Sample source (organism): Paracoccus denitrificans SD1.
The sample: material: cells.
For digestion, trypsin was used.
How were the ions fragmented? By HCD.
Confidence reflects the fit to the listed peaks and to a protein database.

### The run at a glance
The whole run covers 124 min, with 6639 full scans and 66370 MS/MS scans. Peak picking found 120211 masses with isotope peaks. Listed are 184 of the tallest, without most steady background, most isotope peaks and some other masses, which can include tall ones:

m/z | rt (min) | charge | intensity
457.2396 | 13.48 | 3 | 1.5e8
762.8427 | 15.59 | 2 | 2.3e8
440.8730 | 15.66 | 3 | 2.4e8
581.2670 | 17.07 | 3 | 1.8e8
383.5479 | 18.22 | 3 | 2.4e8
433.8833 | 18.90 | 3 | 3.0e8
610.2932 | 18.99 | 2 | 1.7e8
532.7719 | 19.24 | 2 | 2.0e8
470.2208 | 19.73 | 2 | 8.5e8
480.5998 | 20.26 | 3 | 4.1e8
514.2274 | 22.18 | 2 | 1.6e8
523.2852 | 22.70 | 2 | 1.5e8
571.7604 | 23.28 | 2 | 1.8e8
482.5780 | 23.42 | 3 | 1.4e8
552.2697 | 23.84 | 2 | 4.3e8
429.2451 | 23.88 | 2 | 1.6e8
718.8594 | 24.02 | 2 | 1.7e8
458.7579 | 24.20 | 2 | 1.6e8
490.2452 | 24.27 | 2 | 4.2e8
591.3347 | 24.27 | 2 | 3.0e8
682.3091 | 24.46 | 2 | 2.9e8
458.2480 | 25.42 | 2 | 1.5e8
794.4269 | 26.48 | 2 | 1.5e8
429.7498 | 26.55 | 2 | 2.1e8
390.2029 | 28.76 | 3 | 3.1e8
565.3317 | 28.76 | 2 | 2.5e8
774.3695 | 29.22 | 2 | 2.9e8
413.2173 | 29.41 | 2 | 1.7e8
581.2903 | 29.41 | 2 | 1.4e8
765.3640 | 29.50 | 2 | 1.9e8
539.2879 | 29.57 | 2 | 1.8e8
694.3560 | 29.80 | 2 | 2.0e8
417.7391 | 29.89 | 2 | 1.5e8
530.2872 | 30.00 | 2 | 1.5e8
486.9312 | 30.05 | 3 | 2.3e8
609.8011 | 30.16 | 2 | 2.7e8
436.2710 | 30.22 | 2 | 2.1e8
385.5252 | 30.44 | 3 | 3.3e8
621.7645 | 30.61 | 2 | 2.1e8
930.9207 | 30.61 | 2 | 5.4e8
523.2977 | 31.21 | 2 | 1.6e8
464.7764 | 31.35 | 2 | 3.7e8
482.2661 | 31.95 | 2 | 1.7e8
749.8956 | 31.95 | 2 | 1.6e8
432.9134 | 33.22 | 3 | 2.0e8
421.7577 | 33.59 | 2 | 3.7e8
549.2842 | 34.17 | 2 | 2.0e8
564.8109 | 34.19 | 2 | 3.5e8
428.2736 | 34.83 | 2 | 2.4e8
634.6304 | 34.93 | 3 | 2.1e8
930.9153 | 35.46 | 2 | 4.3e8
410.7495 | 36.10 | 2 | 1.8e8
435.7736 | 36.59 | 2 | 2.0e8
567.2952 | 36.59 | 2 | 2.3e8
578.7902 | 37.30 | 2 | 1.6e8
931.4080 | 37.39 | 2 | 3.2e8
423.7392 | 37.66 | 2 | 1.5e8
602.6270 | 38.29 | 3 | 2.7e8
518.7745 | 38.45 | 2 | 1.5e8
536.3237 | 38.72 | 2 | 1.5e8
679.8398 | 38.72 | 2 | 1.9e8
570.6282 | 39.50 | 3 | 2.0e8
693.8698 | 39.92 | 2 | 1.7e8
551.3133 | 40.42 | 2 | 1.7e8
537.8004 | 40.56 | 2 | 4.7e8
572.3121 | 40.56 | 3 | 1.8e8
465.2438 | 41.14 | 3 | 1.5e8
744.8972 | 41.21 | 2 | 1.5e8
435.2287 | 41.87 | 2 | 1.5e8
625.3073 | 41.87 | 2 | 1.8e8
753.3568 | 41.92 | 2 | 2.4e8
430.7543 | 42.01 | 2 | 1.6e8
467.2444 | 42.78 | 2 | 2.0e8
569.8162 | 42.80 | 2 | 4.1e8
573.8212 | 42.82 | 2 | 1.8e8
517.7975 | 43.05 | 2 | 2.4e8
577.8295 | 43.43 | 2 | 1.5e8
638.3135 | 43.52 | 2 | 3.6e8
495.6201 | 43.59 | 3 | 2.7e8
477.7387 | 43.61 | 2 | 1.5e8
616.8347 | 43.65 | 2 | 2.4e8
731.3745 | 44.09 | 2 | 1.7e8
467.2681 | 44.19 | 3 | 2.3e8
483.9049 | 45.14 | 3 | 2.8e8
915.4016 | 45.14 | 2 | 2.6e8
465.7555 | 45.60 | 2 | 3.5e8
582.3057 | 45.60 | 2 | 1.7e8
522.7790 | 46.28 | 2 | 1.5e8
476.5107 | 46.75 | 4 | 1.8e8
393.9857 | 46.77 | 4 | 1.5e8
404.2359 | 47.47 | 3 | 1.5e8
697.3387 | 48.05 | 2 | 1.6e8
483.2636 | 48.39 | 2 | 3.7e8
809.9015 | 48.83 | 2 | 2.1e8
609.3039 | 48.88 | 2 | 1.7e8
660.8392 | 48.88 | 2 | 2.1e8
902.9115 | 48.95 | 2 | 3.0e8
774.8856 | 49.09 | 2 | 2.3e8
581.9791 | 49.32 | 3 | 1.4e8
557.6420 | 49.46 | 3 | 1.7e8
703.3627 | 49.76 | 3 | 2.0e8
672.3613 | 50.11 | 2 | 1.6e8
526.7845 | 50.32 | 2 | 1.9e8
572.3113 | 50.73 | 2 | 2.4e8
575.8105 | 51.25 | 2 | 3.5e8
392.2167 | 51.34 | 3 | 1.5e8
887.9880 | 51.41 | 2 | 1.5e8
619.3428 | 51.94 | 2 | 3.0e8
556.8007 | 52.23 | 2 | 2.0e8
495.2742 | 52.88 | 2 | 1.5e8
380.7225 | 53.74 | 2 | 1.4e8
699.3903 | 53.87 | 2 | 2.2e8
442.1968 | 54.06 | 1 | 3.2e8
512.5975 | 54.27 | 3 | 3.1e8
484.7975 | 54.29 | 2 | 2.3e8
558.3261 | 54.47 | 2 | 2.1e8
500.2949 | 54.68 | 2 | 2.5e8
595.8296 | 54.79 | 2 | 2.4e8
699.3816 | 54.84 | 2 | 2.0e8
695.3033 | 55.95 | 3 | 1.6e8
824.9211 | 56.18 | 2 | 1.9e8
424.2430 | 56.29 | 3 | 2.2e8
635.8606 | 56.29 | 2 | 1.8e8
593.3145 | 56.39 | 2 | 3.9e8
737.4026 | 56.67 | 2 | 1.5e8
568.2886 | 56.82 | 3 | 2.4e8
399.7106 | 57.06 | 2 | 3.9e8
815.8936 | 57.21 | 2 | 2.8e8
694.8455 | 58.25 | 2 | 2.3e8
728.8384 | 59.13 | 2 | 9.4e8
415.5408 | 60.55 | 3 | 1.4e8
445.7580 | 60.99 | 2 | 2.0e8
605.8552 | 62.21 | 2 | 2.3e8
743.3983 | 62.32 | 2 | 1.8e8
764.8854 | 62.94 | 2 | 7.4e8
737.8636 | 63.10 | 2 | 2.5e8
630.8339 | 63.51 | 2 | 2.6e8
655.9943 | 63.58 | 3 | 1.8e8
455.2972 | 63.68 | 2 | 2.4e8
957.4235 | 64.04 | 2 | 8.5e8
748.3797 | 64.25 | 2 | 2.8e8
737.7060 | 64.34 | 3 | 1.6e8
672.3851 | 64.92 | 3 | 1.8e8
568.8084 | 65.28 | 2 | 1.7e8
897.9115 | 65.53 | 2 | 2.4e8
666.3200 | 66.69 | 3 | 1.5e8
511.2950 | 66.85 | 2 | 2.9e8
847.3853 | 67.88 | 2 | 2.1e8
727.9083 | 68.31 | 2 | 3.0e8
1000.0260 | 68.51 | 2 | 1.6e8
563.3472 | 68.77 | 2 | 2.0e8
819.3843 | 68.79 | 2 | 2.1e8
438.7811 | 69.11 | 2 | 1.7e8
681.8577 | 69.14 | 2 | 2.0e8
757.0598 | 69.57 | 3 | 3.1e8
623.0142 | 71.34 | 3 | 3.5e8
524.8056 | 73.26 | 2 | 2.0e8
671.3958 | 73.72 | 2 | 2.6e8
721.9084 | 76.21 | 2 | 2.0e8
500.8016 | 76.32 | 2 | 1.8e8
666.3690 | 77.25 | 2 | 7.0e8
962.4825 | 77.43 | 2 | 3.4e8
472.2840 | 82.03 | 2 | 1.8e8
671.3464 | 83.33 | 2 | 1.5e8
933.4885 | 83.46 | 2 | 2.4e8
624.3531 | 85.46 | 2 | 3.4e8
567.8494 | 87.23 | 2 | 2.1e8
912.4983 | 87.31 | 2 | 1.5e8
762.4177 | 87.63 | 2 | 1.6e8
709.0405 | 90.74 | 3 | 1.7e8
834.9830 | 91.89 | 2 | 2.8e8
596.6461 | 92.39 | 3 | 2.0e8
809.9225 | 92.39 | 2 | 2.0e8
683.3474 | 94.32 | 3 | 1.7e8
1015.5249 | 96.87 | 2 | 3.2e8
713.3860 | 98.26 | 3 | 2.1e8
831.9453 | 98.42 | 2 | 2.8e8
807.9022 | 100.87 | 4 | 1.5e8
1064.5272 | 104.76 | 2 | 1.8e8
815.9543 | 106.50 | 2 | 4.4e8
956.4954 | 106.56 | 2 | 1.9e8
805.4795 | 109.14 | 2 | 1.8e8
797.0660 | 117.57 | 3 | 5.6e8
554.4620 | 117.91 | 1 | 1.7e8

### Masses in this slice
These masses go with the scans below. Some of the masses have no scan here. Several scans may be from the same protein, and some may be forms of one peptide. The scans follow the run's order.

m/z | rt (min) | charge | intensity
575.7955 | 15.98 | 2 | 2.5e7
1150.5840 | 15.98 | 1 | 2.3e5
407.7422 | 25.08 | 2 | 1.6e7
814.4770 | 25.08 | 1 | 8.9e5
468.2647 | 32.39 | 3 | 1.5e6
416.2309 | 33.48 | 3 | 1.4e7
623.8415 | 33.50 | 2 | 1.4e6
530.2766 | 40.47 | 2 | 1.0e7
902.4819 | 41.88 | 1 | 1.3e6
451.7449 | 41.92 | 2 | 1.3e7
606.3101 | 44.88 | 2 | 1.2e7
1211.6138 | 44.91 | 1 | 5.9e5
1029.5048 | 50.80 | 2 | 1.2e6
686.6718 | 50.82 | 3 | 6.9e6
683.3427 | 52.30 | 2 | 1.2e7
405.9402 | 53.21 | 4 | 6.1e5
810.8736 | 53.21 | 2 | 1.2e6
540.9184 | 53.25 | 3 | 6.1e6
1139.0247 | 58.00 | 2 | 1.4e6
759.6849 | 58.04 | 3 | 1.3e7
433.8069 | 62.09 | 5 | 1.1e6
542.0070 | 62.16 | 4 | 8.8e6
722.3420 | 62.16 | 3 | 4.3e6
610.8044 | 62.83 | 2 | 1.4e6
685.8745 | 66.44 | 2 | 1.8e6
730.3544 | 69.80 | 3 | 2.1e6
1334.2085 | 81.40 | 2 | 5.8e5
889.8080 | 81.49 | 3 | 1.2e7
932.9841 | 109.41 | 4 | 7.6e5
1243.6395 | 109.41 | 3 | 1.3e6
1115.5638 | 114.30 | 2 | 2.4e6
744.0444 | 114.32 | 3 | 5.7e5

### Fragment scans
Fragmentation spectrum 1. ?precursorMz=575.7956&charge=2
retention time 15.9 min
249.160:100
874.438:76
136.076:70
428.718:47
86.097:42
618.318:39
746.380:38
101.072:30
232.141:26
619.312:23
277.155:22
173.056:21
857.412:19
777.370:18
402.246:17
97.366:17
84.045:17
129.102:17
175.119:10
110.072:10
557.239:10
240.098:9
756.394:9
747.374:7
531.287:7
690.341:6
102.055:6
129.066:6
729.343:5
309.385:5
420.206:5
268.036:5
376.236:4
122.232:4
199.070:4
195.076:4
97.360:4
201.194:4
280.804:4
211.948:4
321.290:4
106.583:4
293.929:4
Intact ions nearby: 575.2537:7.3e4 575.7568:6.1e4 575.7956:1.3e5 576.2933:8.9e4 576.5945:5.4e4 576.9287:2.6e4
Best candidate: YIQQSEAVGR
Certainty: 99%
From: YjbH domain-containing protein (Pden_4134, A1B9K4)
Ions assigned:
m/z 84.045: imm. E-H2O
m/z 86.097: imm. L/I
m/z 101.072: imm. Q
m/z 102.055: imm. E
m/z 136.076: imm. Y
m/z 175.119: y1
m/z 232.141: y2
m/z 249.160: a2
m/z 277.155: b2
m/z 402.246: y4
m/z 428.718: y8-H2O 2+
m/z 531.287: y5
m/z 618.318: y6
m/z 746.380: y7
m/z 857.412: y8-NH3
m/z 874.438: y8

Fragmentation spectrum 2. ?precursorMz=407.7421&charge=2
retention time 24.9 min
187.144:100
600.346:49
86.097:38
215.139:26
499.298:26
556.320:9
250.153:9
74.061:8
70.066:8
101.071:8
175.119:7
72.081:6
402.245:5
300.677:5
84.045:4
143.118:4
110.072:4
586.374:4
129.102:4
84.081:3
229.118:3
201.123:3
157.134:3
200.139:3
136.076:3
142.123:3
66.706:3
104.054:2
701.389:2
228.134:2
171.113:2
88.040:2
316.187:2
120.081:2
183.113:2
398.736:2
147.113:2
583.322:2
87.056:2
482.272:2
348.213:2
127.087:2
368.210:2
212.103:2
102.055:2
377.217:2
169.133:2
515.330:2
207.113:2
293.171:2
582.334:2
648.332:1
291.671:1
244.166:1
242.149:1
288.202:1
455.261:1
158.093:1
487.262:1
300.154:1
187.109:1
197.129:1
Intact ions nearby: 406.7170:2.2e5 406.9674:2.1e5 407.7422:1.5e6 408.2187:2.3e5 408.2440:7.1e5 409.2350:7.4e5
Best candidate: TITPNIR
Certainty: 99%
From: YjbH domain-containing protein (Pden_4134, A1B9K4)
Ions assigned:
m/z 70.066: imm. P
m/z 74.061: a1
m/z 86.097: imm. L/I
m/z 87.056: imm. N
m/z 158.093: y1-NH3
m/z 175.119: y1
m/z 187.144: a2
m/z 197.129: b2-H2O
m/z 200.139: NI-CO internal
m/z 212.103: PN internal
m/z 215.139: b2
m/z 228.134: NI internal
m/z 250.153: y4 2+
m/z 288.202: y2
m/z 291.671: y5-H2O 2+
m/z 300.677: y5 2+
m/z 316.187: b3
m/z 348.213: y6-H2O 2+
m/z 398.736: prec-H2O 2+
m/z 402.245: y3
m/z 482.272: y4-NH3
m/z 499.298: y4
m/z 582.334: y5-H2O
m/z 583.322: y5-NH3
m/z 600.346: y5

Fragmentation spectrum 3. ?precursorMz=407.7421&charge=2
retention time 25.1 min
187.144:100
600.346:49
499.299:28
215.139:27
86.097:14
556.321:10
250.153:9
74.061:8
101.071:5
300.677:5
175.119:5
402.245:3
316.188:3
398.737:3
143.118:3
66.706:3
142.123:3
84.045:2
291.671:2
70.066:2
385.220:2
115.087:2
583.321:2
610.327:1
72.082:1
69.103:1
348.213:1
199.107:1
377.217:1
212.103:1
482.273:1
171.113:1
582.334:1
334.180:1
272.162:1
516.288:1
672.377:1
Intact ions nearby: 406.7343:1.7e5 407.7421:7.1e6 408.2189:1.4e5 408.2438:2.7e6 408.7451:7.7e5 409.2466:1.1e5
Same precursor as scan 2 and at about the same time. Shared peaks include that scan's b2, b3, y1, y3, y4, y4 2+, y5 and y5 2+.
Best candidate: TITPNIR
Certainty: 98%
From: YjbH domain-containing protein (Pden_4134, A1B9K4)
Ions assigned:
m/z 70.066: imm. P
m/z 74.061: a1
m/z 86.097: imm. L/I
m/z 171.113: TP-CO internal
m/z 175.119: y1
m/z 187.144: a2
m/z 199.107: TP internal
m/z 212.103: PN internal
m/z 215.139: b2
m/z 250.153: y4 2+
m/z 291.671: y5-H2O 2+
m/z 300.677: y5 2+
m/z 316.188: b3
m/z 348.213: y6-H2O 2+
m/z 385.220: y3-NH3
m/z 398.737: prec-H2O 2+
m/z 402.245: y3
m/z 482.273: y4-NH3
m/z 499.299: y4
m/z 582.334: y5-H2O
m/z 583.321: y5-NH3
m/z 600.346: y5

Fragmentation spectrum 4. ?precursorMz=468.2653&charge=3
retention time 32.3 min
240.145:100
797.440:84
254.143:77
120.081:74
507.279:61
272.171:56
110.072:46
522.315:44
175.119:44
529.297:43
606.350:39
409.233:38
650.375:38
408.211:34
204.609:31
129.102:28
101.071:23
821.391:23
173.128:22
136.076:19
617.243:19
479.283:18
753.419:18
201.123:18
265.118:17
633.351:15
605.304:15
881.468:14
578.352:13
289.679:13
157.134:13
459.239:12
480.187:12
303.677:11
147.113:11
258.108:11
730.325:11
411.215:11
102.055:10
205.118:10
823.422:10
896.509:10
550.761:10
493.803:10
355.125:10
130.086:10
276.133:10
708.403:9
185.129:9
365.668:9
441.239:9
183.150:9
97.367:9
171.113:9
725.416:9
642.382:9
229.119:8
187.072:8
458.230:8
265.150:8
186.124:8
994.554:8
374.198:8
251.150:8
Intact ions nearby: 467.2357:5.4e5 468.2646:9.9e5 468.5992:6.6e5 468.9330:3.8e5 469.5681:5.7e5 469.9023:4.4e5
Best candidate: RHNVVFQLHPR
Certainty: 99%
From: YjbH domain-containing protein (Pden_4134, A1B9K4)
Ions assigned:
m/z 101.071: imm. Q
m/z 110.072: imm. H
m/z 120.081: imm. F
m/z 175.119: y1
m/z 204.609: b3 2+
m/z 205.118: y3 2+
m/z 251.150: LH internal
m/z 254.143: b4 2+
m/z 272.171: y2
m/z 276.133: FQ internal
m/z 303.677: b5 2+
m/z 408.211: b3
m/z 409.233: y3
m/z 441.239: b7 2+
m/z 479.283: a4
m/z 507.279: b4
m/z 522.315: y4
m/z 578.352: a5
m/z 606.350: b5
m/z 633.351: y5-NH3
m/z 650.375: y5
m/z 725.416: a6
m/z 753.419: b6
m/z 797.440: y6
m/z 881.468: b7
m/z 896.509: y7
m/z 994.554: b8

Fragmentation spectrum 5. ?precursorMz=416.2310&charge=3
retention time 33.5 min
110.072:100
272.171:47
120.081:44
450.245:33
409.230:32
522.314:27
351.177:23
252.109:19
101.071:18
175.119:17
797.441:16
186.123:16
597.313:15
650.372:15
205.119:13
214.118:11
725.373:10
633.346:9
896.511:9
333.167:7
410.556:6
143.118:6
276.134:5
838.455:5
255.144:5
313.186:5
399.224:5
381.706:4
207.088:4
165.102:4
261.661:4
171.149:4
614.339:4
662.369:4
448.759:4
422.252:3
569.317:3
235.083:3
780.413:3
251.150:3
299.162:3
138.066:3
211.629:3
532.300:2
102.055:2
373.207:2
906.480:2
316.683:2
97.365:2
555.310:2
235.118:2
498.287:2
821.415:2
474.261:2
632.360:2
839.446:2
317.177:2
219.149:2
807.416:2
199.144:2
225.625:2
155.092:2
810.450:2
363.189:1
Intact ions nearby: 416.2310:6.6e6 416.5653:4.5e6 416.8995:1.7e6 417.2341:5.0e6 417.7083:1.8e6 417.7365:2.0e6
Compared with scan 4, the neutral mass is about 156.10 Da lighter. Shared peaks include scan 4's y1, y2, y3, y3 2+, y4, y5, y6 and y7. Shifted by that mass, divided by the ion's charge: that scan's b3 to 252.109 (b2 here), b4 to 351.177 (b3 here), b5 to 450.245 (b4 here), b5 2+ to 225.625 (b4 2+ here), b6 to 597.313 (b5 here).
Best candidate: HNVVFQLHPR
Certainty: 99%
From: YjbH domain-containing protein (Pden_4134, A1B9K4)
Ions assigned:
m/z 101.071: imm. Q
m/z 110.072: imm. H
m/z 120.081: imm. F
m/z 171.149: VV-CO internal
m/z 175.119: y1
m/z 186.123: NV-CO internal
m/z 199.144: VV internal
m/z 205.119: y3 2+
m/z 214.118: NV internal
m/z 225.625: b4 2+
m/z 235.083: b2-NH3
m/z 235.118: HP internal
m/z 251.150: LH internal
m/z 252.109: b2
m/z 255.144: y2-NH3
m/z 261.661: y4 2+
m/z 272.171: y2
m/z 276.134: FQ internal
m/z 299.162: b5 2+
m/z 313.186: NVV internal
m/z 317.177: y5-NH3 2+
m/z 333.167: b3-H2O
m/z 351.177: b3
m/z 363.189: b6 2+
m/z 399.224: y6 2+
m/z 409.230: y3
m/z 410.556: prec-NH3 3+
m/z 422.252: a4
m/z 448.759: y7 2+
m/z 450.245: b4
m/z 498.287: y8 2+
m/z 522.314: y4
m/z 555.310: y9 2+
m/z 569.317: a5
m/z 597.313: b5
m/z 633.346: y5-NH3
m/z 650.372: y5
m/z 725.373: b6
m/z 780.413: y6-NH3
m/z 797.441: y6
m/z 838.455: b7
m/z 896.511: y7

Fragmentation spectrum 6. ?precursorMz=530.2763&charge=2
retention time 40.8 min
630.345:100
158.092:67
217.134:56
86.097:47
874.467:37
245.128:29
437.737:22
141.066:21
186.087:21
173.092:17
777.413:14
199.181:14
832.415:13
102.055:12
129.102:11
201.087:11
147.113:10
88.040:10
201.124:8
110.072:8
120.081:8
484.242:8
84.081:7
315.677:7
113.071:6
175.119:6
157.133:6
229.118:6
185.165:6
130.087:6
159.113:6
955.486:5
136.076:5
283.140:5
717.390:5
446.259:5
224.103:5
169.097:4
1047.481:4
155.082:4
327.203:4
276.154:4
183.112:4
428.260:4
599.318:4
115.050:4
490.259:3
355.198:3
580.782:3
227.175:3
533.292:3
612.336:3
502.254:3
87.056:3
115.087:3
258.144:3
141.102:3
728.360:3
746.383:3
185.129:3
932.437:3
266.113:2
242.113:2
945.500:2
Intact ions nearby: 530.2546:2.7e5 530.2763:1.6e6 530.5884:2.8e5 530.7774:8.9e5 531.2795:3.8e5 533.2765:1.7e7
Best candidate: NAPFPSGLEK
Certainty: 99%
From: YjbH domain-containing protein (Pden_4134, A1B9K4)
Ions assigned:
m/z 84.081: imm. K-NH3
m/z 86.097: imm. L/I
m/z 87.056: a1
m/z 102.055: imm. E
m/z 120.081: imm. F
m/z 129.102: y1-H2O
m/z 130.087: y1-NH3
m/z 141.102: AP-CO internal
m/z 147.113: y1
m/z 158.092: a2
m/z 169.097: AP internal
m/z 186.087: b2
m/z 217.134: PF-CO internal
m/z 224.103: PSG-H2O internal
m/z 242.113: PSG internal
m/z 245.128: PF internal
m/z 258.144: y2-H2O
m/z 266.113: b3-NH3
m/z 276.154: y2
m/z 283.140: b3
m/z 315.677: y6 2+
m/z 355.198: PSGL internal
m/z 437.737: y8 2+
m/z 446.259: y4
m/z 484.242: PSGLE internal
m/z 533.292: y5
m/z 599.318: PFPSGL internal
m/z 612.336: y6-H2O
m/z 630.345: y6
m/z 777.413: y7
m/z 874.467: y8
m/z 945.500: y9

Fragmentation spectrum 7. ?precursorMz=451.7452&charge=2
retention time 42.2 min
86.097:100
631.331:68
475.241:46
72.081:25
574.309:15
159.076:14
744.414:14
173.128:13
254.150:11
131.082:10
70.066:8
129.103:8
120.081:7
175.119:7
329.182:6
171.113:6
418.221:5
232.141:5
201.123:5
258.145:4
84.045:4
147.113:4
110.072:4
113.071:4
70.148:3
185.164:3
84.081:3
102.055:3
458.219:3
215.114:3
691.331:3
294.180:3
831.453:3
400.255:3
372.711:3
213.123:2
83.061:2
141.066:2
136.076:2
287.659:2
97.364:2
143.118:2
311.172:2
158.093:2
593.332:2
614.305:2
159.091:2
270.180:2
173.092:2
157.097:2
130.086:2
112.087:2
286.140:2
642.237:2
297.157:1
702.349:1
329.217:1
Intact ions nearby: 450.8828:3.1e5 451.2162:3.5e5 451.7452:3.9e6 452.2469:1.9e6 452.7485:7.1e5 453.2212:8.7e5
Best candidate: ASLGVGWGR
Certainty: 99%
From: YjbH domain-containing protein (Pden_4134, A1B9K4)
Ions assigned:
m/z 72.081: imm. V
m/z 86.097: imm. L/I
m/z 112.087: imm. R-NH3
m/z 129.103: GV-CO internal
m/z 131.082: a2
m/z 141.066: b2-H2O
m/z 143.118: LG-CO internal
m/z 157.097: GV internal
m/z 158.093: y1-NH3
m/z 159.076: b2
m/z 159.091: imm. W
m/z 171.113: LG internal
m/z 173.128: SL-CO internal
m/z 175.119: y1
m/z 201.123: SL internal
m/z 215.114: y2-NH3
m/z 232.141: y2
m/z 254.150: b3-H2O
m/z 258.145: SLG internal
m/z 270.180: LGV internal
m/z 287.659: y5 2+
m/z 311.172: b4-H2O
m/z 329.182: b4
m/z 372.711: y7 2+
m/z 418.221: y3
m/z 458.219: y4-NH3
m/z 475.241: y4
m/z 574.309: y5
m/z 614.305: y6-NH3
m/z 631.331: y6
m/z 744.414: y7
m/z 831.453: y8

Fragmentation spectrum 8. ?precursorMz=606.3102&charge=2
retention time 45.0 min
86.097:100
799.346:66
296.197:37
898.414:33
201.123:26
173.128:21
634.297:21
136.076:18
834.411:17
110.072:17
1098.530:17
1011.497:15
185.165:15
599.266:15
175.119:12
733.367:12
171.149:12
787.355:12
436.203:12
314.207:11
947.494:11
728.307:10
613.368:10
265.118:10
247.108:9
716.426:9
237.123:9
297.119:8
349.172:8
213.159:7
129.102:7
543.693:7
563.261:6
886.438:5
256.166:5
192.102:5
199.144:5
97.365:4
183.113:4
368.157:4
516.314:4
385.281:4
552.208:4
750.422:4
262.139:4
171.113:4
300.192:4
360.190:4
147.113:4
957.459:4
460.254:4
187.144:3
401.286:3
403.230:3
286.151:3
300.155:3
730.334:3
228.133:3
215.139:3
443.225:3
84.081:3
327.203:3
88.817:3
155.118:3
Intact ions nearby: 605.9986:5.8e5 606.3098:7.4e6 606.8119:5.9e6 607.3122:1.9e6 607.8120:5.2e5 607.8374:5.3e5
Best candidate: LSLVAEYSSDK
Certainty: 99%
From: YjbH domain-containing protein (Pden_4134, A1B9K4)
Ions assigned:
m/z 84.081: imm. K-NH3
m/z 86.097: imm. L/I
m/z 129.102: y1-H2O
m/z 136.076: imm. Y
m/z 147.113: y1
m/z 171.113: VA internal
m/z 173.128: a2
m/z 183.113: b2-H2O
m/z 185.165: LV-CO internal
m/z 201.123: b2
m/z 213.159: LV internal
m/z 262.139: y2
m/z 296.197: b3-H2O
m/z 300.155: VAE internal
m/z 300.192: SLV internal
m/z 314.207: b3
m/z 349.172: y3
m/z 436.203: y4
m/z 599.266: y5
m/z 728.307: y6
m/z 799.346: y7
m/z 898.414: y8
m/z 1011.497: y9
m/z 1098.530: y10

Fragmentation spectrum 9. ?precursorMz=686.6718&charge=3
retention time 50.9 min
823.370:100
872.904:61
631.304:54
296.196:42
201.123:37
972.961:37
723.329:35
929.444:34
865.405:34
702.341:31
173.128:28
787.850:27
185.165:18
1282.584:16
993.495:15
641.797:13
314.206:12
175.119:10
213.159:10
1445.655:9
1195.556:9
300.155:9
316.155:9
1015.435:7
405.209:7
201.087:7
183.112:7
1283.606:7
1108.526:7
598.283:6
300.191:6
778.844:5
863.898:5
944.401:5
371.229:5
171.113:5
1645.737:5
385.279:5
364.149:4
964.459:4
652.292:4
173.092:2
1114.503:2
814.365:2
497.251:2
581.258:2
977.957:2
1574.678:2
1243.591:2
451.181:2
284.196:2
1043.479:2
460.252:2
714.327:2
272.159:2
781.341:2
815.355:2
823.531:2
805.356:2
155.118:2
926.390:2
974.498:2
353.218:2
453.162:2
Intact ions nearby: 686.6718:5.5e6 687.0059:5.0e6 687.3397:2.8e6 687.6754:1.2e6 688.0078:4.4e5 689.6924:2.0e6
Relative to scan 8, this peptide measures about 846.39 Da heavier. Recurring here: scan 8's b2 and b3. Moved by the same mass: scan 8's y1 to 993.495 (y8 here), y2 to 1108.526 (y9 here), y3 to 1195.556 (y10 here), y4 to 1282.584 (y11 here), y5 to 1445.655 (y12 here).
Best candidate: LSLVAEYSSDKYAPETER
Certainty: 99%
From: YjbH domain-containing protein (Pden_4134, A1B9K4)
Ions assigned:
m/z 171.113: VA internal
m/z 173.092: AE-CO internal
m/z 173.128: a2
m/z 175.119: y1
m/z 183.112: b2-H2O
m/z 185.165: LV-CO internal
m/z 201.087: AE internal
m/z 201.123: b2
m/z 213.159: LV internal
m/z 284.196: LVA internal
m/z 296.196: b3-H2O
m/z 300.155: VAE internal
m/z 300.191: SLV internal
m/z 314.206: b3
m/z 316.155: y5 2+
m/z 364.149: AEY internal
m/z 371.229: SLVA internal
m/z 405.209: y3
m/z 451.181: AEYS internal
m/z 453.162: YSSD internal
m/z 460.252: KYAP internal
m/z 497.251: y8 2+
m/z 598.283: y10 2+
m/z 631.304: y5
m/z 641.797: y11 2+
m/z 702.341: y6
m/z 714.327: y12-H2O 2+
m/z 723.329: y12 2+
m/z 778.844: y13-H2O 2+
m/z 787.850: y13 2+
m/z 814.365: y14-H2O 2+
m/z 823.370: y14 2+
m/z 863.898: y15-H2O 2+
m/z 865.405: y7
m/z 872.904: y15 2+
m/z 929.444: y16 2+
m/z 972.961: y17 2+
m/z 993.495: y8
m/z 1108.526: y9
m/z 1195.556: y10
m/z 1282.584: y11
m/z 1445.655: y12
m/z 1645.737: y14

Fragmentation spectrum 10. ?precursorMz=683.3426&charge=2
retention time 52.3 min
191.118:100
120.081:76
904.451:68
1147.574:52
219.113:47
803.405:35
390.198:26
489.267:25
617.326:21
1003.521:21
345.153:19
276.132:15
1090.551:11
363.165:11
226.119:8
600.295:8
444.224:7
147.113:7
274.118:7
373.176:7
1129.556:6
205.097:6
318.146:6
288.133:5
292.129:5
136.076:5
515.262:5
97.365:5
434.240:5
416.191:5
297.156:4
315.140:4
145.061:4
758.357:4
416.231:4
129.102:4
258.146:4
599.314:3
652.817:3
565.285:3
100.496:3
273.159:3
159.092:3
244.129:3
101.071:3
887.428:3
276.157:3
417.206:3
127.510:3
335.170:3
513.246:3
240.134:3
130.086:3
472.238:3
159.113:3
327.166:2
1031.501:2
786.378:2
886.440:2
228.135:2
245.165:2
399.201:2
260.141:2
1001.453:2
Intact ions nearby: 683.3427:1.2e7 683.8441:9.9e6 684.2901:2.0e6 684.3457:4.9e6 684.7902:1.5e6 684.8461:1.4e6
Best candidate: AFGSVTWQVNEK
Certainty: 99%
From: YjbH domain-containing protein (Pden_4134, A1B9K4)
Ions assigned:
m/z 101.071: imm. Q
m/z 120.081: imm. F
m/z 129.102: y1-H2O
m/z 130.086: y1-NH3
m/z 145.061: GS internal
m/z 147.113: y1
m/z 159.092: imm. W
m/z 191.118: a2
m/z 205.097: FG internal
m/z 219.113: b2
m/z 226.119: GSV-H2O internal
m/z 228.135: QV internal
m/z 244.129: GSV internal
m/z 258.146: y2-H2O
m/z 260.141: TW-CO internal
m/z 274.118: FGS-H2O internal
m/z 276.132: b3
m/z 276.157: y2
m/z 288.133: TW internal
m/z 292.129: FGS internal
m/z 335.170: a4
m/z 345.153: b4-H2O
m/z 363.165: b4
m/z 373.176: y3-NH3
m/z 390.198: y3
m/z 416.191: TWQ internal
m/z 444.224: b5-H2O
m/z 472.238: y4-NH3
m/z 489.267: y4
m/z 515.262: VTWQ internal
m/z 565.285: y10-H2O 2+
m/z 599.314: y5-H2O
m/z 600.295: y5-NH3
m/z 617.326: y5
m/z 786.378: y6-NH3
m/z 803.405: y6
m/z 886.440: y7-H2O
m/z 887.428: y7-NH3
m/z 904.451: y7
m/z 1003.521: y8
m/z 1129.556: y10-H2O
m/z 1147.574: y10

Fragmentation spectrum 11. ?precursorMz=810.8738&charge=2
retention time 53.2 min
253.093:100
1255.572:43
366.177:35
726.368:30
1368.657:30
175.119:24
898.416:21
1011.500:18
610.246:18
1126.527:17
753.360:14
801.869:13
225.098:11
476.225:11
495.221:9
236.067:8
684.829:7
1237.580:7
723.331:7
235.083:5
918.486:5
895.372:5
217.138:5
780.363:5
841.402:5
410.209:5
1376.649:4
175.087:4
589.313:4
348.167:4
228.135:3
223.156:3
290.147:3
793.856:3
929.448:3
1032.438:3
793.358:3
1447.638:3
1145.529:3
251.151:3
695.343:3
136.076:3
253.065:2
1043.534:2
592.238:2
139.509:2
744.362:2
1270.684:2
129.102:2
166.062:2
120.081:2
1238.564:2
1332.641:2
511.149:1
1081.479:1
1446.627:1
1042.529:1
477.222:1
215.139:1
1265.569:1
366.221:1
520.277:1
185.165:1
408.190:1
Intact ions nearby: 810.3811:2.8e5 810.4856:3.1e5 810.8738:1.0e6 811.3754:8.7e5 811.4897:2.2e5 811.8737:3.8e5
Best candidate: DHIEDLGDHIWDR
Certainty: 99%
From: YjbH domain-containing protein (Pden_4134, A1B9K4)
Ions assigned:
m/z 175.119: y1
m/z 223.156: HI-CO internal
m/z 225.098: a2
m/z 235.083: b2-H2O
m/z 251.151: HI internal
m/z 253.093: b2
m/z 290.147: y2
m/z 348.167: b3-H2O
m/z 366.177: b3
m/z 476.225: y3
m/z 495.221: b4
m/z 589.313: y4
m/z 592.238: b5-H2O
m/z 610.246: b5
m/z 684.829: y11 2+
m/z 723.331: b6
m/z 726.368: y5
m/z 744.362: y12-H2O 2+
m/z 753.360: y12 2+
m/z 801.869: prec-H2O 2+
m/z 841.402: y6
m/z 895.372: b8
m/z 898.416: y7
m/z 1011.500: y8
m/z 1032.438: b9
m/z 1126.527: y9
m/z 1145.529: b10
m/z 1255.572: y10
m/z 1368.657: y11
m/z 1446.627: b12

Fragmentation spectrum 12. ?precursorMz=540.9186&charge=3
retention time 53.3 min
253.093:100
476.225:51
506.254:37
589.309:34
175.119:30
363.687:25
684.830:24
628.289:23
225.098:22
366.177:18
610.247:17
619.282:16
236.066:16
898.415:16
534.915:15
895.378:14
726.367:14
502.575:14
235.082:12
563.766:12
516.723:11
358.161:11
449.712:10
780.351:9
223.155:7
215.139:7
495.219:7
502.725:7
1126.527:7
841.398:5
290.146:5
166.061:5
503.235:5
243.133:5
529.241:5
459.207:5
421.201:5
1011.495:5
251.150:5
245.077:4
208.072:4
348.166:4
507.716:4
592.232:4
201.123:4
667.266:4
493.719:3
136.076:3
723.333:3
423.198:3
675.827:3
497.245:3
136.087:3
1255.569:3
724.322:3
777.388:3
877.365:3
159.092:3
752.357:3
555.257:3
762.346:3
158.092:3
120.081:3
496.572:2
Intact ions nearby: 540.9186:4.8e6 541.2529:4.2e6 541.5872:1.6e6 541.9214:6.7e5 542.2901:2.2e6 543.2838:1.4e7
Same neutral mass as scan 11, in a different charge state and at about the same time. The peaks in common include scan 11's y4, y5, y6, y7, y8, y9, y10 and y11 2+.
Best candidate: DHIEDLGDHIWDR
Certainty: 99%
From: YjbH domain-containing protein (Pden_4134, A1B9K4)
Ions assigned:
m/z 158.092: y1-NH3
m/z 159.092: imm. W
m/z 175.119: y1
m/z 215.139: IE-CO internal
m/z 223.155: HI-CO internal
m/z 225.098: a2
m/z 235.082: b2-H2O
m/z 243.133: IE internal
m/z 245.077: ED internal
m/z 251.150: HI internal
m/z 253.093: b2
m/z 290.146: y2
m/z 348.166: b3-H2O
m/z 358.161: IED internal
m/z 363.687: y5 2+
m/z 366.177: b3
m/z 421.201: y6 2+
m/z 423.198: LGDH internal
m/z 449.712: y7 2+
m/z 476.225: y3
m/z 495.219: b4
m/z 497.245: y8-H2O 2+
m/z 502.575: y12 3+
m/z 506.254: y8 2+
m/z 507.716: b9-H2O 2+
m/z 516.723: b9 2+
m/z 534.915: prec-H2O 3+
m/z 555.257: y9-NH3 2+
m/z 563.766: y9 2+
m/z 589.309: y4
m/z 592.232: b5-H2O
m/z 610.247: b5
m/z 619.282: y10-H2O 2+
m/z 628.289: y10 2+
m/z 675.827: y11-H2O 2+
m/z 684.830: y11 2+
m/z 723.333: b6
m/z 726.367: y5
m/z 752.357: a7
m/z 762.346: b7-H2O
m/z 780.351: b7
m/z 841.398: y6
m/z 877.365: b8-H2O
m/z 895.378: b8
m/z 898.415: y7
m/z 1011.495: y8
m/z 1126.527: y9
m/z 1255.569: y10

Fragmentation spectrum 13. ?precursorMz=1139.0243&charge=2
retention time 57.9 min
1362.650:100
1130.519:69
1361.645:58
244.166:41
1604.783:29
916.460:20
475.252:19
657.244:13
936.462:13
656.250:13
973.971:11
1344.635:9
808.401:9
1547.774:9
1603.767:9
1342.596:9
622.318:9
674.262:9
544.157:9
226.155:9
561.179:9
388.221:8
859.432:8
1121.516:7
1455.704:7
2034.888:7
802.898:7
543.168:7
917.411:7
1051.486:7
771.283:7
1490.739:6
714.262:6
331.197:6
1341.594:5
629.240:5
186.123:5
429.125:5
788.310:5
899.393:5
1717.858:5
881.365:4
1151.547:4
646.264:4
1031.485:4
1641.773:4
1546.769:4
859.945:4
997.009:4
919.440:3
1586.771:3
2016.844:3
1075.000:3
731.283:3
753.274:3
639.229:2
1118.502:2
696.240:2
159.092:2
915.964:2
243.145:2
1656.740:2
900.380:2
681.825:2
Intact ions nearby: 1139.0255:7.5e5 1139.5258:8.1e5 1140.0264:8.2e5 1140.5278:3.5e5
Best candidate: ESDDNLGGKPNVDQWFSGSPK
Certainty: 99%
From: YjbH domain-containing protein (Pden_4134, A1B9K4)
Ions assigned:
m/z 159.092: imm. W
m/z 186.123: GK internal
m/z 226.155: y2-H2O
m/z 243.145: GGK internal
m/z 244.166: y2
m/z 331.197: y3
m/z 388.221: y4
m/z 429.125: b4-H2O
m/z 475.252: y5
m/z 543.168: b5-H2O
m/z 544.157: b5-NH3
m/z 561.179: b5
m/z 622.318: y6
m/z 646.264: a6
m/z 656.250: b6-H2O
m/z 657.244: b6-NH3
m/z 674.262: b6
m/z 714.262: b7-NH3
m/z 731.283: b7
m/z 771.283: b8-NH3
m/z 788.310: b8
m/z 808.401: y7
m/z 915.964: y17 2+
m/z 919.440: y8-NH3
m/z 936.462: y8
m/z 1051.486: y9
m/z 1130.519: prec-NH3 2+
m/z 1341.594: b13
m/z 1344.635: y12-NH3
m/z 1361.645: y12
m/z 1546.769: y14
m/z 1586.771: y15-NH3
m/z 1603.767: y15
m/z 2016.844: b19-NH3

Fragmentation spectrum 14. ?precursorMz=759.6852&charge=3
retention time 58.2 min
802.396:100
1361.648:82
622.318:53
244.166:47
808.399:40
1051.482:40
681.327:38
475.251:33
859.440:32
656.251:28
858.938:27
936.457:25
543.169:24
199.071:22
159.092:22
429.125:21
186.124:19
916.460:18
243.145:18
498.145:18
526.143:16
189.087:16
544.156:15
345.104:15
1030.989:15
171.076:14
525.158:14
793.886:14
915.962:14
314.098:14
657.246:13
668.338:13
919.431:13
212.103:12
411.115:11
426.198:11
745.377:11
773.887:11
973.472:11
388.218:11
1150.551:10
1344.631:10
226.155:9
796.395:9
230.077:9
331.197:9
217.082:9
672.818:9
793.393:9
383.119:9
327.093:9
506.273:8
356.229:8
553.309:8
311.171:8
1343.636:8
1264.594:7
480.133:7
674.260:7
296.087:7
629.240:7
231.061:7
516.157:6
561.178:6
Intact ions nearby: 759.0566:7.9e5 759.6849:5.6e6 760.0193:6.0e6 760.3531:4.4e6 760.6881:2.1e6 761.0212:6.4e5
The same neutral mass as scan 13, in a different charge state and at about the same time. Shared peaks include scan 13's y4, y5, y6, y7, y8, y9, y12 and y17 2+.
Best candidate: ESDDNLGGKPNVDQWFSGSPK
Certainty: 99%
From: YjbH domain-containing protein (Pden_4134, A1B9K4)
Ions assigned:
m/z 159.092: imm. W
m/z 186.124: GK internal
m/z 189.087: a2
m/z 199.071: b2-H2O
m/z 212.103: PN internal
m/z 217.082: b2
m/z 226.155: y2-H2O
m/z 230.077: DN internal
m/z 231.061: DD internal
m/z 243.145: GGK internal
m/z 244.166: y2
m/z 311.171: PNV internal
m/z 314.098: b3-H2O
m/z 331.197: y3
m/z 345.104: DDN internal
m/z 356.229: LGGK internal
m/z 388.218: y4
m/z 426.198: PNVD internal
m/z 429.125: b4-H2O
m/z 475.251: y5
m/z 543.169: b5-H2O
m/z 544.156: b5-NH3
m/z 561.178: b5
m/z 622.318: y6
m/z 656.251: b6-H2O
m/z 672.818: y12-NH3 2+
m/z 674.260: b6
m/z 681.327: y12 2+
m/z 745.377: y13 2+
m/z 773.887: y14 2+
m/z 793.393: y15-H2O 2+
m/z 793.886: y15-NH3 2+
m/z 802.396: y15 2+
m/z 808.399: y7
m/z 858.938: y16 2+
m/z 859.440: y16 2+ M+1
m/z 915.962: y17 2+
m/z 916.460: y17 2+ M+1
m/z 919.431: y8-NH3
m/z 936.457: y8
m/z 973.472: y18 2+
m/z 1030.989: y19 2+
m/z 1051.482: y9
m/z 1150.551: y10
m/z 1264.594: y11
m/z 1343.636: y12-H2O
m/z 1344.631: y12-NH3
m/z 1361.648: y12

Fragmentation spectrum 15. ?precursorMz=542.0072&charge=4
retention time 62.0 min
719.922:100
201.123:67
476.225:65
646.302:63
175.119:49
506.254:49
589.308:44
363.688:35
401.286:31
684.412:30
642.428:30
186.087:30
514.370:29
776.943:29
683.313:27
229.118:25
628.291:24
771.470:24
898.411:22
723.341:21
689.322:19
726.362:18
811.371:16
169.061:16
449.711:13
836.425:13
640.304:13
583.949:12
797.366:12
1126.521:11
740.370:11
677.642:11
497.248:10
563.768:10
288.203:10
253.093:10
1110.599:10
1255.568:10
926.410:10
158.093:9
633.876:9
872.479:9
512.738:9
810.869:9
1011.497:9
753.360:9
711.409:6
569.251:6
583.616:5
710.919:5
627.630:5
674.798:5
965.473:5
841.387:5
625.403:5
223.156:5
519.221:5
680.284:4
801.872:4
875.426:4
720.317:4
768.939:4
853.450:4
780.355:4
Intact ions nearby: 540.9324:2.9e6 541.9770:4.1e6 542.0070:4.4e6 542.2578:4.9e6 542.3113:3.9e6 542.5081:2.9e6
Compared with scan 12, the neutral mass is about 544.27 Da heavier. The peaks in common include that scan's y7, y7 2+, y8, y8 2+, y9, y9 2+, y10 and y10 2+. Moved by the same mass: scan 12's b2 to 797.366 (b7 here).
Best candidate: VEGMKDHIEDLGDHIWDR
Certainty: 99%
From: YjbH domain-containing protein (Pden_4134, A1B9K4)
Ions assigned:
m/z 158.093: y1-NH3
m/z 175.119: y1
m/z 201.123: a2
m/z 229.118: b2
m/z 253.093: DH internal
m/z 363.688: y5 2+
m/z 449.711: y7 2+
m/z 476.225: y3
m/z 497.248: y8-H2O 2+
m/z 506.254: y8 2+
m/z 563.768: y9 2+
m/z 569.251: b10-NH3 2+
m/z 583.616: y14 3+
m/z 589.308: y4
m/z 628.291: y10 2+
m/z 646.302: y16 3+
m/z 689.322: y17 3+
m/z 720.317: b13 2+
m/z 726.362: y5
m/z 753.360: y12 2+
m/z 797.366: b7
m/z 801.872: y13-H2O 2+
m/z 810.869: y13 2+
m/z 811.371: y13 2+ M+1
m/z 841.387: y6
m/z 898.411: y7
m/z 1011.497: y8
m/z 1126.521: y9
m/z 1255.568: y10

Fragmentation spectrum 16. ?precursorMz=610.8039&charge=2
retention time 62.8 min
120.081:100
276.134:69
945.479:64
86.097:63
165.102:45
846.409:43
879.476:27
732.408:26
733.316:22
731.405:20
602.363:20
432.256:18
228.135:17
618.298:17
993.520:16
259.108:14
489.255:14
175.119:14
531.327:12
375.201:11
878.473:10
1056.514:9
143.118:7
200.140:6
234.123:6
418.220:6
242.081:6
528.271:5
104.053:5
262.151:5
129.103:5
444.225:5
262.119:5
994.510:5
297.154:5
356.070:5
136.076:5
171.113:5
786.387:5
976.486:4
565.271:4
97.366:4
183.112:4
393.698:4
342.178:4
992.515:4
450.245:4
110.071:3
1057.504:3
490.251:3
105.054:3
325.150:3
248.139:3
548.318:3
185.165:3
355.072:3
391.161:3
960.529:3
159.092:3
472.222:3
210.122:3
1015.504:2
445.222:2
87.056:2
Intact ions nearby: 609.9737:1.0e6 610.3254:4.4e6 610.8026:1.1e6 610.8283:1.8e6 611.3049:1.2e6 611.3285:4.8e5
Best candidate: FQVLDEAGWR
Certainty: 99%
From: YjbH domain-containing protein (Pden_4134, A1B9K4)
Ions assigned:
m/z 86.097: imm. L/I
m/z 120.081: imm. F
m/z 159.092: imm. W
m/z 175.119: y1
m/z 200.140: QV-CO internal
m/z 228.135: QV internal
m/z 248.139: a2
m/z 259.108: b2-NH3
m/z 276.134: b2
m/z 375.201: b3
m/z 418.220: y3
m/z 489.255: y4
m/z 528.271: y9-H2O 2+
m/z 618.298: y5
m/z 846.409: y7
m/z 945.479: y8
m/z 1056.514: y9-NH3

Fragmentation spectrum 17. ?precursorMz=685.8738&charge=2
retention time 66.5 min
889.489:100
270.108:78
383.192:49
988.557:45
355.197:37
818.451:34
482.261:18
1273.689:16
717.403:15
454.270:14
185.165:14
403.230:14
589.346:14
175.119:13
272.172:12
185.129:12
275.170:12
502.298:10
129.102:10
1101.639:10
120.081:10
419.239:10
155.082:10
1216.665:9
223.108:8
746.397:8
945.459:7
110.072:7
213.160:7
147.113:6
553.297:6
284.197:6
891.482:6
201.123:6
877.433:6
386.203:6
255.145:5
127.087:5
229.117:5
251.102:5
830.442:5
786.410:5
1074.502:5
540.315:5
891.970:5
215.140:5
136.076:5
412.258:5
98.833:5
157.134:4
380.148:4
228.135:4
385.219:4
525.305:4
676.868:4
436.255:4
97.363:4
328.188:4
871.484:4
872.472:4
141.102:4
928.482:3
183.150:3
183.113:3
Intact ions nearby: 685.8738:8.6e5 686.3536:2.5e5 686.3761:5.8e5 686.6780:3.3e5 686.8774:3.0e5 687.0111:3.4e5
Best candidate: PGDLVATQGLFPR
Certainty: 99%
From: YjbH domain-containing protein (Pden_4134, A1B9K4)
Ions assigned:
m/z 120.081: imm. F
m/z 127.087: a2
m/z 155.082: b2
m/z 175.119: y1
m/z 185.165: LV-CO internal
m/z 201.123: DL-CO internal
m/z 213.160: LV internal
m/z 229.117: DL internal
m/z 255.145: y2-NH3
m/z 270.108: b3
m/z 272.172: y2
m/z 284.197: LVA internal
m/z 328.188: DLV internal
m/z 355.197: a4
m/z 383.192: b4
m/z 419.239: y3
m/z 482.261: b5
m/z 525.305: a6
m/z 553.297: b6
m/z 589.346: y5
m/z 676.868: prec-H2O 2+
m/z 717.403: y6
m/z 818.451: y7
m/z 871.484: y8-H2O
m/z 889.489: y8
m/z 988.557: y9
m/z 1101.639: y10
m/z 1216.665: y11
m/z 1273.689: y12

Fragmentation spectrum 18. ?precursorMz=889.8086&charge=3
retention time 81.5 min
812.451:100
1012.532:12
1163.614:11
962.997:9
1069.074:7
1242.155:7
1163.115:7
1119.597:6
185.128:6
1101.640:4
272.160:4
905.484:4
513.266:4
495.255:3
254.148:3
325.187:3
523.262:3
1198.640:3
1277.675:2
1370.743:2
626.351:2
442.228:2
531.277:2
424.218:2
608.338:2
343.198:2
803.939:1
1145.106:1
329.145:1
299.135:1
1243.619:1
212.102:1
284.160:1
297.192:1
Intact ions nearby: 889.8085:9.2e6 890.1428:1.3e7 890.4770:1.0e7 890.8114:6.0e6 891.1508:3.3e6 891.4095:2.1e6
Best candidate: IASASTLVDADPRPGDLVATQGLFPR
Certainty: 99%
From: YjbH domain-containing protein (Pden_4134, A1B9K4)
Ions assigned:
m/z 185.128: b2
m/z 254.148: b3-H2O
m/z 272.160: b3
m/z 325.187: b4-H2O
m/z 343.198: b4
m/z 513.266: b6-H2O
m/z 523.262: PRPGD internal
m/z 531.277: b6
m/z 626.351: b7-H2O
m/z 803.939: y15-NH3 2+
m/z 812.451: y15 2+
m/z 905.484: y17 2+
m/z 962.997: y18 2+
m/z 1012.532: y19 2+
m/z 1069.074: y20 2+
m/z 1101.640: y10
m/z 1119.597: y21 2+
m/z 1163.115: y22 2+
m/z 1163.614: y22 2+ M+1
m/z 1242.155: y24 2+
m/z 1277.675: y25 2+
m/z 1370.743: y13

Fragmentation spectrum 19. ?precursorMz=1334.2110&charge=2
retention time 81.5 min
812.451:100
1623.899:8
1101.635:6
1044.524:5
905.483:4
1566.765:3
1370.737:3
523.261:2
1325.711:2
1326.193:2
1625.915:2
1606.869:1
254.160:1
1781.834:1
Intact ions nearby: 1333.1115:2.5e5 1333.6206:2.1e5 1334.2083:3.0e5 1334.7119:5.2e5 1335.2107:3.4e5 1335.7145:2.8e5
The same neutral mass as scan 18, at another charge and at about the same time. Shared peaks include scan 18's y10, y13, y15 2+ and y17 2+.
Best candidate: IASASTLVDADPRPGDLVATQGLFPR
Certainty: 60%
From: YjbH domain-containing protein (Pden_4134, A1B9K4), if the peptide is right
Ions assigned:
m/z 254.160: y2-H2O
m/z 523.261: PRPGD internal
m/z 812.451: y15 2+
m/z 905.483: y17 2+
m/z 1044.524: b11
m/z 1101.635: y10
m/z 1325.711: prec-NH3 2+
m/z 1370.737: y13
m/z 1566.765: b16
m/z 1606.869: y15-NH3
m/z 1623.899: y15

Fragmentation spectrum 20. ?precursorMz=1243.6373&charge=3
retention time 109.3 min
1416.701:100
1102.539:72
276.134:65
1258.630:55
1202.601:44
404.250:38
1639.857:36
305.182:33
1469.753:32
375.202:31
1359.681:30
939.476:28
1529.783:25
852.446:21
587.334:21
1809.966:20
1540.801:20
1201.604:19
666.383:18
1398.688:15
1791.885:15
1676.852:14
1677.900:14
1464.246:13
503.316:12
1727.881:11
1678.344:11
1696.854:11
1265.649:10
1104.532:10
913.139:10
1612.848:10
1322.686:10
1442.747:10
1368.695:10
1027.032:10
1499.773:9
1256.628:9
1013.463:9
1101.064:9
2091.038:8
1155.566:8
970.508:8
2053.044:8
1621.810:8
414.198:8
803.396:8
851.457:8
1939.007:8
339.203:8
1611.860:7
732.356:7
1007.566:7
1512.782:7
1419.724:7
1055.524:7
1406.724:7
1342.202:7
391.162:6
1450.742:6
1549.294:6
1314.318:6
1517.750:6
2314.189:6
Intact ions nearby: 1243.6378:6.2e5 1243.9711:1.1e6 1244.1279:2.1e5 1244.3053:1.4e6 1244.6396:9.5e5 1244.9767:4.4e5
Best candidate: FQVLDEAGWRPAVAVGLQDFLGTGVYSGEYVVASK
Certainty: 99%
From: YjbH domain-containing protein (Pden_4134, A1B9K4)
Ions assigned:
m/z 276.134: b2
m/z 305.182: y3
m/z 339.203: PAVA internal
m/z 375.202: b3
m/z 391.162: QDF internal
m/z 404.250: y4
m/z 414.198: GLQD internal
m/z 503.316: y5
m/z 666.383: y6
m/z 732.356: b6
m/z 803.396: b7
m/z 852.446: y8
m/z 939.476: y9
m/z 1027.032: b19 2+
m/z 1102.539: y10
m/z 1201.604: y11
m/z 1202.601: b10
m/z 1258.630: y12
m/z 1342.202: y26 2+
m/z 1359.681: y13
m/z 1398.688: y14-H2O
m/z 1416.701: y14
m/z 1469.753: b13
m/z 1529.783: y15
m/z 1540.801: b14
m/z 1611.860: a15
m/z 1639.857: b15
m/z 1676.852: y16
m/z 1791.885: y17
m/z 1809.966: b17
m/z 2053.044: b19

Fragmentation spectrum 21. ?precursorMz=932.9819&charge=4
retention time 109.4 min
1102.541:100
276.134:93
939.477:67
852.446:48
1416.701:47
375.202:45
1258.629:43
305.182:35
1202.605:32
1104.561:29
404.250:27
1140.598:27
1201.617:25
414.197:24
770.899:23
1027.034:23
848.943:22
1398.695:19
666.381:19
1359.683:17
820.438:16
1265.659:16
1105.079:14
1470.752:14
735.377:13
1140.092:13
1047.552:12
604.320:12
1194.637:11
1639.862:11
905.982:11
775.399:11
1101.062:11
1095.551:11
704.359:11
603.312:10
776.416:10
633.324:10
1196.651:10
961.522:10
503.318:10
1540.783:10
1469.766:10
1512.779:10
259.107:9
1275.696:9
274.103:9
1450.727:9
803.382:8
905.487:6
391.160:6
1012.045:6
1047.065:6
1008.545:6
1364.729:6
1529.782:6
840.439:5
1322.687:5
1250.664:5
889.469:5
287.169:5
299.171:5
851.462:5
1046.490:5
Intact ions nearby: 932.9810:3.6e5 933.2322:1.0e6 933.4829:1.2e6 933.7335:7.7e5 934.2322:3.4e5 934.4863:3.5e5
Same neutral mass as scan 20, in a different charge state and at about the same time. The peaks in common include scan 20's y8, y9, y10, y11, y12, y13, y14 and y15.
Best candidate: FQVLDEAGWRPAVAVGLQDFLGTGVYSGEYVVASK
Certainty: 99%
From: YjbH domain-containing protein (Pden_4134, A1B9K4)
Ions assigned:
m/z 259.107: b2-NH3
m/z 274.103: SGE internal
m/z 276.134: b2
m/z 287.169: y3-H2O
m/z 299.171: GLQ internal
m/z 305.182: y3
m/z 375.202: b3
m/z 391.160: QDF internal
m/z 404.250: y4
m/z 414.197: GLQD internal
m/z 503.318: y5
m/z 603.312: b5
m/z 666.381: y6
m/z 735.377: b13 2+
m/z 770.899: b14 2+
m/z 820.438: b15 2+
m/z 840.439: b16-NH3 2+
m/z 848.943: b16 2+
m/z 852.446: y8
m/z 905.487: b17 2+
m/z 905.982: b17 2+ M+1
m/z 939.477: y9
m/z 1027.034: b19 2+
m/z 1046.490: b9
m/z 1102.541: y10
m/z 1201.617: y11
m/z 1202.605: b10
m/z 1258.629: y12
m/z 1359.683: y13
m/z 1398.695: y14-H2O
m/z 1416.701: y14
m/z 1469.766: b13
m/z 1529.782: y15
m/z 1540.783: b14
m/z 1639.862: b15

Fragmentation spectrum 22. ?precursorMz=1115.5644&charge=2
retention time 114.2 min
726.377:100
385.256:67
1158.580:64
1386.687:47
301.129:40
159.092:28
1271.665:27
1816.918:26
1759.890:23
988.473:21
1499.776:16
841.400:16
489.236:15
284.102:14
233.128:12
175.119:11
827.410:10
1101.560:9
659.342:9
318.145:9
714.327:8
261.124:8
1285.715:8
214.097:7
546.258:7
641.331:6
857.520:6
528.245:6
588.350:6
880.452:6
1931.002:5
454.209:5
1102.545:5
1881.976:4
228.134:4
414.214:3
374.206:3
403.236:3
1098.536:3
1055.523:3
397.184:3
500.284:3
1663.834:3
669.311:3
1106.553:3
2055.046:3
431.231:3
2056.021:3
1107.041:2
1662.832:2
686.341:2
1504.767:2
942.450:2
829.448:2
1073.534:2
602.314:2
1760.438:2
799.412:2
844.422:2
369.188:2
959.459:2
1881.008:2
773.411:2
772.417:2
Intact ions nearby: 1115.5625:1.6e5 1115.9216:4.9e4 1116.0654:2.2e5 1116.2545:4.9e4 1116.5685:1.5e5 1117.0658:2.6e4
Best candidate: WNLGPYLDIGLFDPEDPLR
Certainty: 99%
From: YjbH domain-containing protein (Pden_4134, A1B9K4)
Ions assigned:
m/z 159.092: imm. W
m/z 175.119: y1
m/z 228.134: NL internal
m/z 233.128: PY-CO internal
m/z 261.124: PY internal
m/z 284.102: b2-NH3
m/z 301.129: b2
m/z 318.145: GPY internal
m/z 374.206: PYL internal
m/z 385.256: y3
m/z 397.184: b3-NH3
m/z 414.214: b3
m/z 431.231: LGPY internal
m/z 454.209: b4-NH3
m/z 489.236: PYLD internal
m/z 500.284: y4
m/z 659.342: PYLDIG internal
m/z 714.327: b6-NH3
m/z 726.377: y6
m/z 827.410: b7-NH3
m/z 841.400: y7
m/z 880.452: y15 2+
m/z 959.459: b8
m/z 988.473: y8
m/z 1055.523: b9-NH3
m/z 1101.560: y9
m/z 1106.553: prec-H2O 2+
m/z 1107.041: prec-NH3 2+
m/z 1158.580: y10
m/z 1271.665: y11
m/z 1386.687: y12
m/z 1499.776: y13
m/z 1662.832: y14
m/z 1663.834: y14 M+1
m/z 1759.890: y15
m/z 1816.918: y16
m/z 2056.021: b18

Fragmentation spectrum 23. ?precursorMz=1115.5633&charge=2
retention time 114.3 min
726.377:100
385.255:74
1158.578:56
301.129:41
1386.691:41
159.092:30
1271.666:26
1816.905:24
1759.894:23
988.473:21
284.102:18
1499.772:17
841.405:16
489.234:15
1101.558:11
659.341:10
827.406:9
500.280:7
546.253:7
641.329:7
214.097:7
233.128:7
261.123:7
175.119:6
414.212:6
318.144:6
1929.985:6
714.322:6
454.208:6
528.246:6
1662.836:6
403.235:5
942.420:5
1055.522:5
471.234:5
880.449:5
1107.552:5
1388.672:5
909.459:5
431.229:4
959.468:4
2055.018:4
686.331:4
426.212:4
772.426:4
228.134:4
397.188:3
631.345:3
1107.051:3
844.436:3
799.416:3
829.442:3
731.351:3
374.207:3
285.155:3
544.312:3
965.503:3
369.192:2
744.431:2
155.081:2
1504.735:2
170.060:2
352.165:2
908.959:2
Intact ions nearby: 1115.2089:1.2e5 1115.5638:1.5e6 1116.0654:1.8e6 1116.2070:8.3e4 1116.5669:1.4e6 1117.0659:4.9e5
Same precursor as scan 22 and at about the same time. The peaks in common include scan 22's y10, y11, y12, y13, y14, y15, y15 2+ and y16.
Best candidate: WNLGPYLDIGLFDPEDPLR
Certainty: 99%
From: YjbH domain-containing protein (Pden_4134, A1B9K4)
Ions assigned:
m/z 155.081: GP internal
m/z 159.092: imm. W
m/z 175.119: y1
m/z 228.134: NL internal
m/z 233.128: PY-CO internal
m/z 261.123: PY internal
m/z 284.102: b2-NH3
m/z 285.155: NLG internal
m/z 301.129: b2
m/z 318.144: GPY internal
m/z 374.207: PYL internal
m/z 385.255: y3
m/z 397.188: b3-NH3
m/z 414.212: b3
m/z 431.229: LGPY internal
m/z 454.208: b4-NH3
m/z 471.234: b4
m/z 489.234: PYLD internal
m/z 500.280: y4
m/z 659.341: PYLDIG internal
m/z 714.322: b6-NH3
m/z 726.377: y6
m/z 731.351: b6
m/z 827.406: b7-NH3
m/z 841.405: y7
m/z 844.436: b7
m/z 880.449: y15 2+
m/z 908.959: y16 2+
m/z 909.459: y16 2+ M+1
m/z 959.468: b8
m/z 965.503: y17 2+
m/z 988.473: y8
m/z 1055.522: b9-NH3
m/z 1101.558: y9
m/z 1107.051: prec-NH3 2+
m/z 1107.552: prec-NH3 2+ M+1
m/z 1158.578: y10
m/z 1271.666: y11
m/z 1386.691: y12
m/z 1499.772: y13
m/z 1504.735: b13
m/z 1662.836: y14
m/z 1759.894: y15
m/z 1816.905: y16
m/z 1929.985: y17

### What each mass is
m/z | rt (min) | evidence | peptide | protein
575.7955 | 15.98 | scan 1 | YIQQSEAVGR | YjbH domain-containing protein (A1B9K4)
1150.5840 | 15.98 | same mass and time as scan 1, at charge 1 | YIQQSEAVGR | YjbH domain-containing protein (A1B9K4)
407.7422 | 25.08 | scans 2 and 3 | TITPNIR | YjbH domain-containing protein (A1B9K4)
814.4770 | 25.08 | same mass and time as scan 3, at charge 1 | TITPNIR | YjbH domain-containing protein (A1B9K4)
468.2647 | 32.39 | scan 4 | RHNVVFQLHPR | YjbH domain-containing protein (A1B9K4)
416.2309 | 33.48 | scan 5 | HNVVFQLHPR | YjbH domain-containing protein (A1B9K4)
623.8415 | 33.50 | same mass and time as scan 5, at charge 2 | HNVVFQLHPR | YjbH domain-containing protein (A1B9K4)
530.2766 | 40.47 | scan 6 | NAPFPSGLEK | YjbH domain-containing protein (A1B9K4)
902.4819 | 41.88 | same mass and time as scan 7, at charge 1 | ASLGVGWGR | YjbH domain-containing protein (A1B9K4)
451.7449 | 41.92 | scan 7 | ASLGVGWGR | YjbH domain-containing protein (A1B9K4)
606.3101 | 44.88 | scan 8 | LSLVAEYSSDK | YjbH domain-containing protein (A1B9K4)
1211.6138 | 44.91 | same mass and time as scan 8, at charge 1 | LSLVAEYSSDK | YjbH domain-containing protein (A1B9K4)
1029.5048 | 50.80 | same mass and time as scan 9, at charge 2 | LSLVAEYSSDKYAPETER | YjbH domain-containing protein (A1B9K4)
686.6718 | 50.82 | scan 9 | LSLVAEYSSDKYAPETER | YjbH domain-containing protein (A1B9K4)
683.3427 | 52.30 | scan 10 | AFGSVTWQVNEK | YjbH domain-containing protein (A1B9K4)
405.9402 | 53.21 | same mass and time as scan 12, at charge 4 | DHIEDLGDHIWDR | YjbH domain-containing protein (A1B9K4)
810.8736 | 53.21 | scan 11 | DHIEDLGDHIWDR | YjbH domain-containing protein (A1B9K4)
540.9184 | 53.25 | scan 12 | DHIEDLGDHIWDR | YjbH domain-containing protein (A1B9K4)
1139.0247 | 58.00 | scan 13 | ESDDNLGGKPNVDQWFSGSPK | YjbH domain-containing protein (A1B9K4)
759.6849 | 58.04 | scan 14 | ESDDNLGGKPNVDQWFSGSPK | YjbH domain-containing protein (A1B9K4)
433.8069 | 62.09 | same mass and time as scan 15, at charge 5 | VEGMKDHIEDLGDHIWDR | YjbH domain-containing protein (A1B9K4)
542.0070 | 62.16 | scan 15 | VEGMKDHIEDLGDHIWDR | YjbH domain-containing protein (A1B9K4)
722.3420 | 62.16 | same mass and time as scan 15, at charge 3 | VEGMKDHIEDLGDHIWDR | YjbH domain-containing protein (A1B9K4)
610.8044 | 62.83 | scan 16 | FQVLDEAGWR | YjbH domain-containing protein (A1B9K4)
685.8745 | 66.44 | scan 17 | PGDLVATQGLFPR | YjbH domain-containing protein (A1B9K4)
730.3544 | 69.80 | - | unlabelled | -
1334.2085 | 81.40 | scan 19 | IASASTLVDADPRPGDLVATQGLFPR (uncertain) | YjbH domain-containing protein (A1B9K4), if the peptide is right
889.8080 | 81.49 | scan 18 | IASASTLVDADPRPGDLVATQGLFPR | YjbH domain-containing protein (A1B9K4)
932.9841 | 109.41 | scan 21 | FQVLDEAGWRPAVAVGLQDFLGTGVYSGEYVVASK | YjbH domain-containing protein (A1B9K4)
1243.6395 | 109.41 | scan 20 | FQVLDEAGWRPAVAVGLQDFLGTGVYSGEYVVASK | YjbH domain-containing protein (A1B9K4)
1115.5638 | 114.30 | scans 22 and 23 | WNLGPYLDIGLFDPEDPLR | YjbH domain-containing protein (A1B9K4)
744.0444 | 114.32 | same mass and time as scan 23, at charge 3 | WNLGPYLDIGLFDPEDPLR | YjbH domain-containing protein (A1B9K4)

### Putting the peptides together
- Scans 1, 2, 3, 4, 5, 6, 7, 8, 9, 10, 11, 12, 13, 14, 15, 16, 17, 18, 20, 21, 22 and 23: 17 peptides of YjbH domain-containing protein (Pden_4134, A1B9K4). These scans cover residues 73-83, 93-110, 116-166, 173-223, 269-278, 344-353, 401-426 and 429-447 of its 731 residues. Scan 19 may belong here too.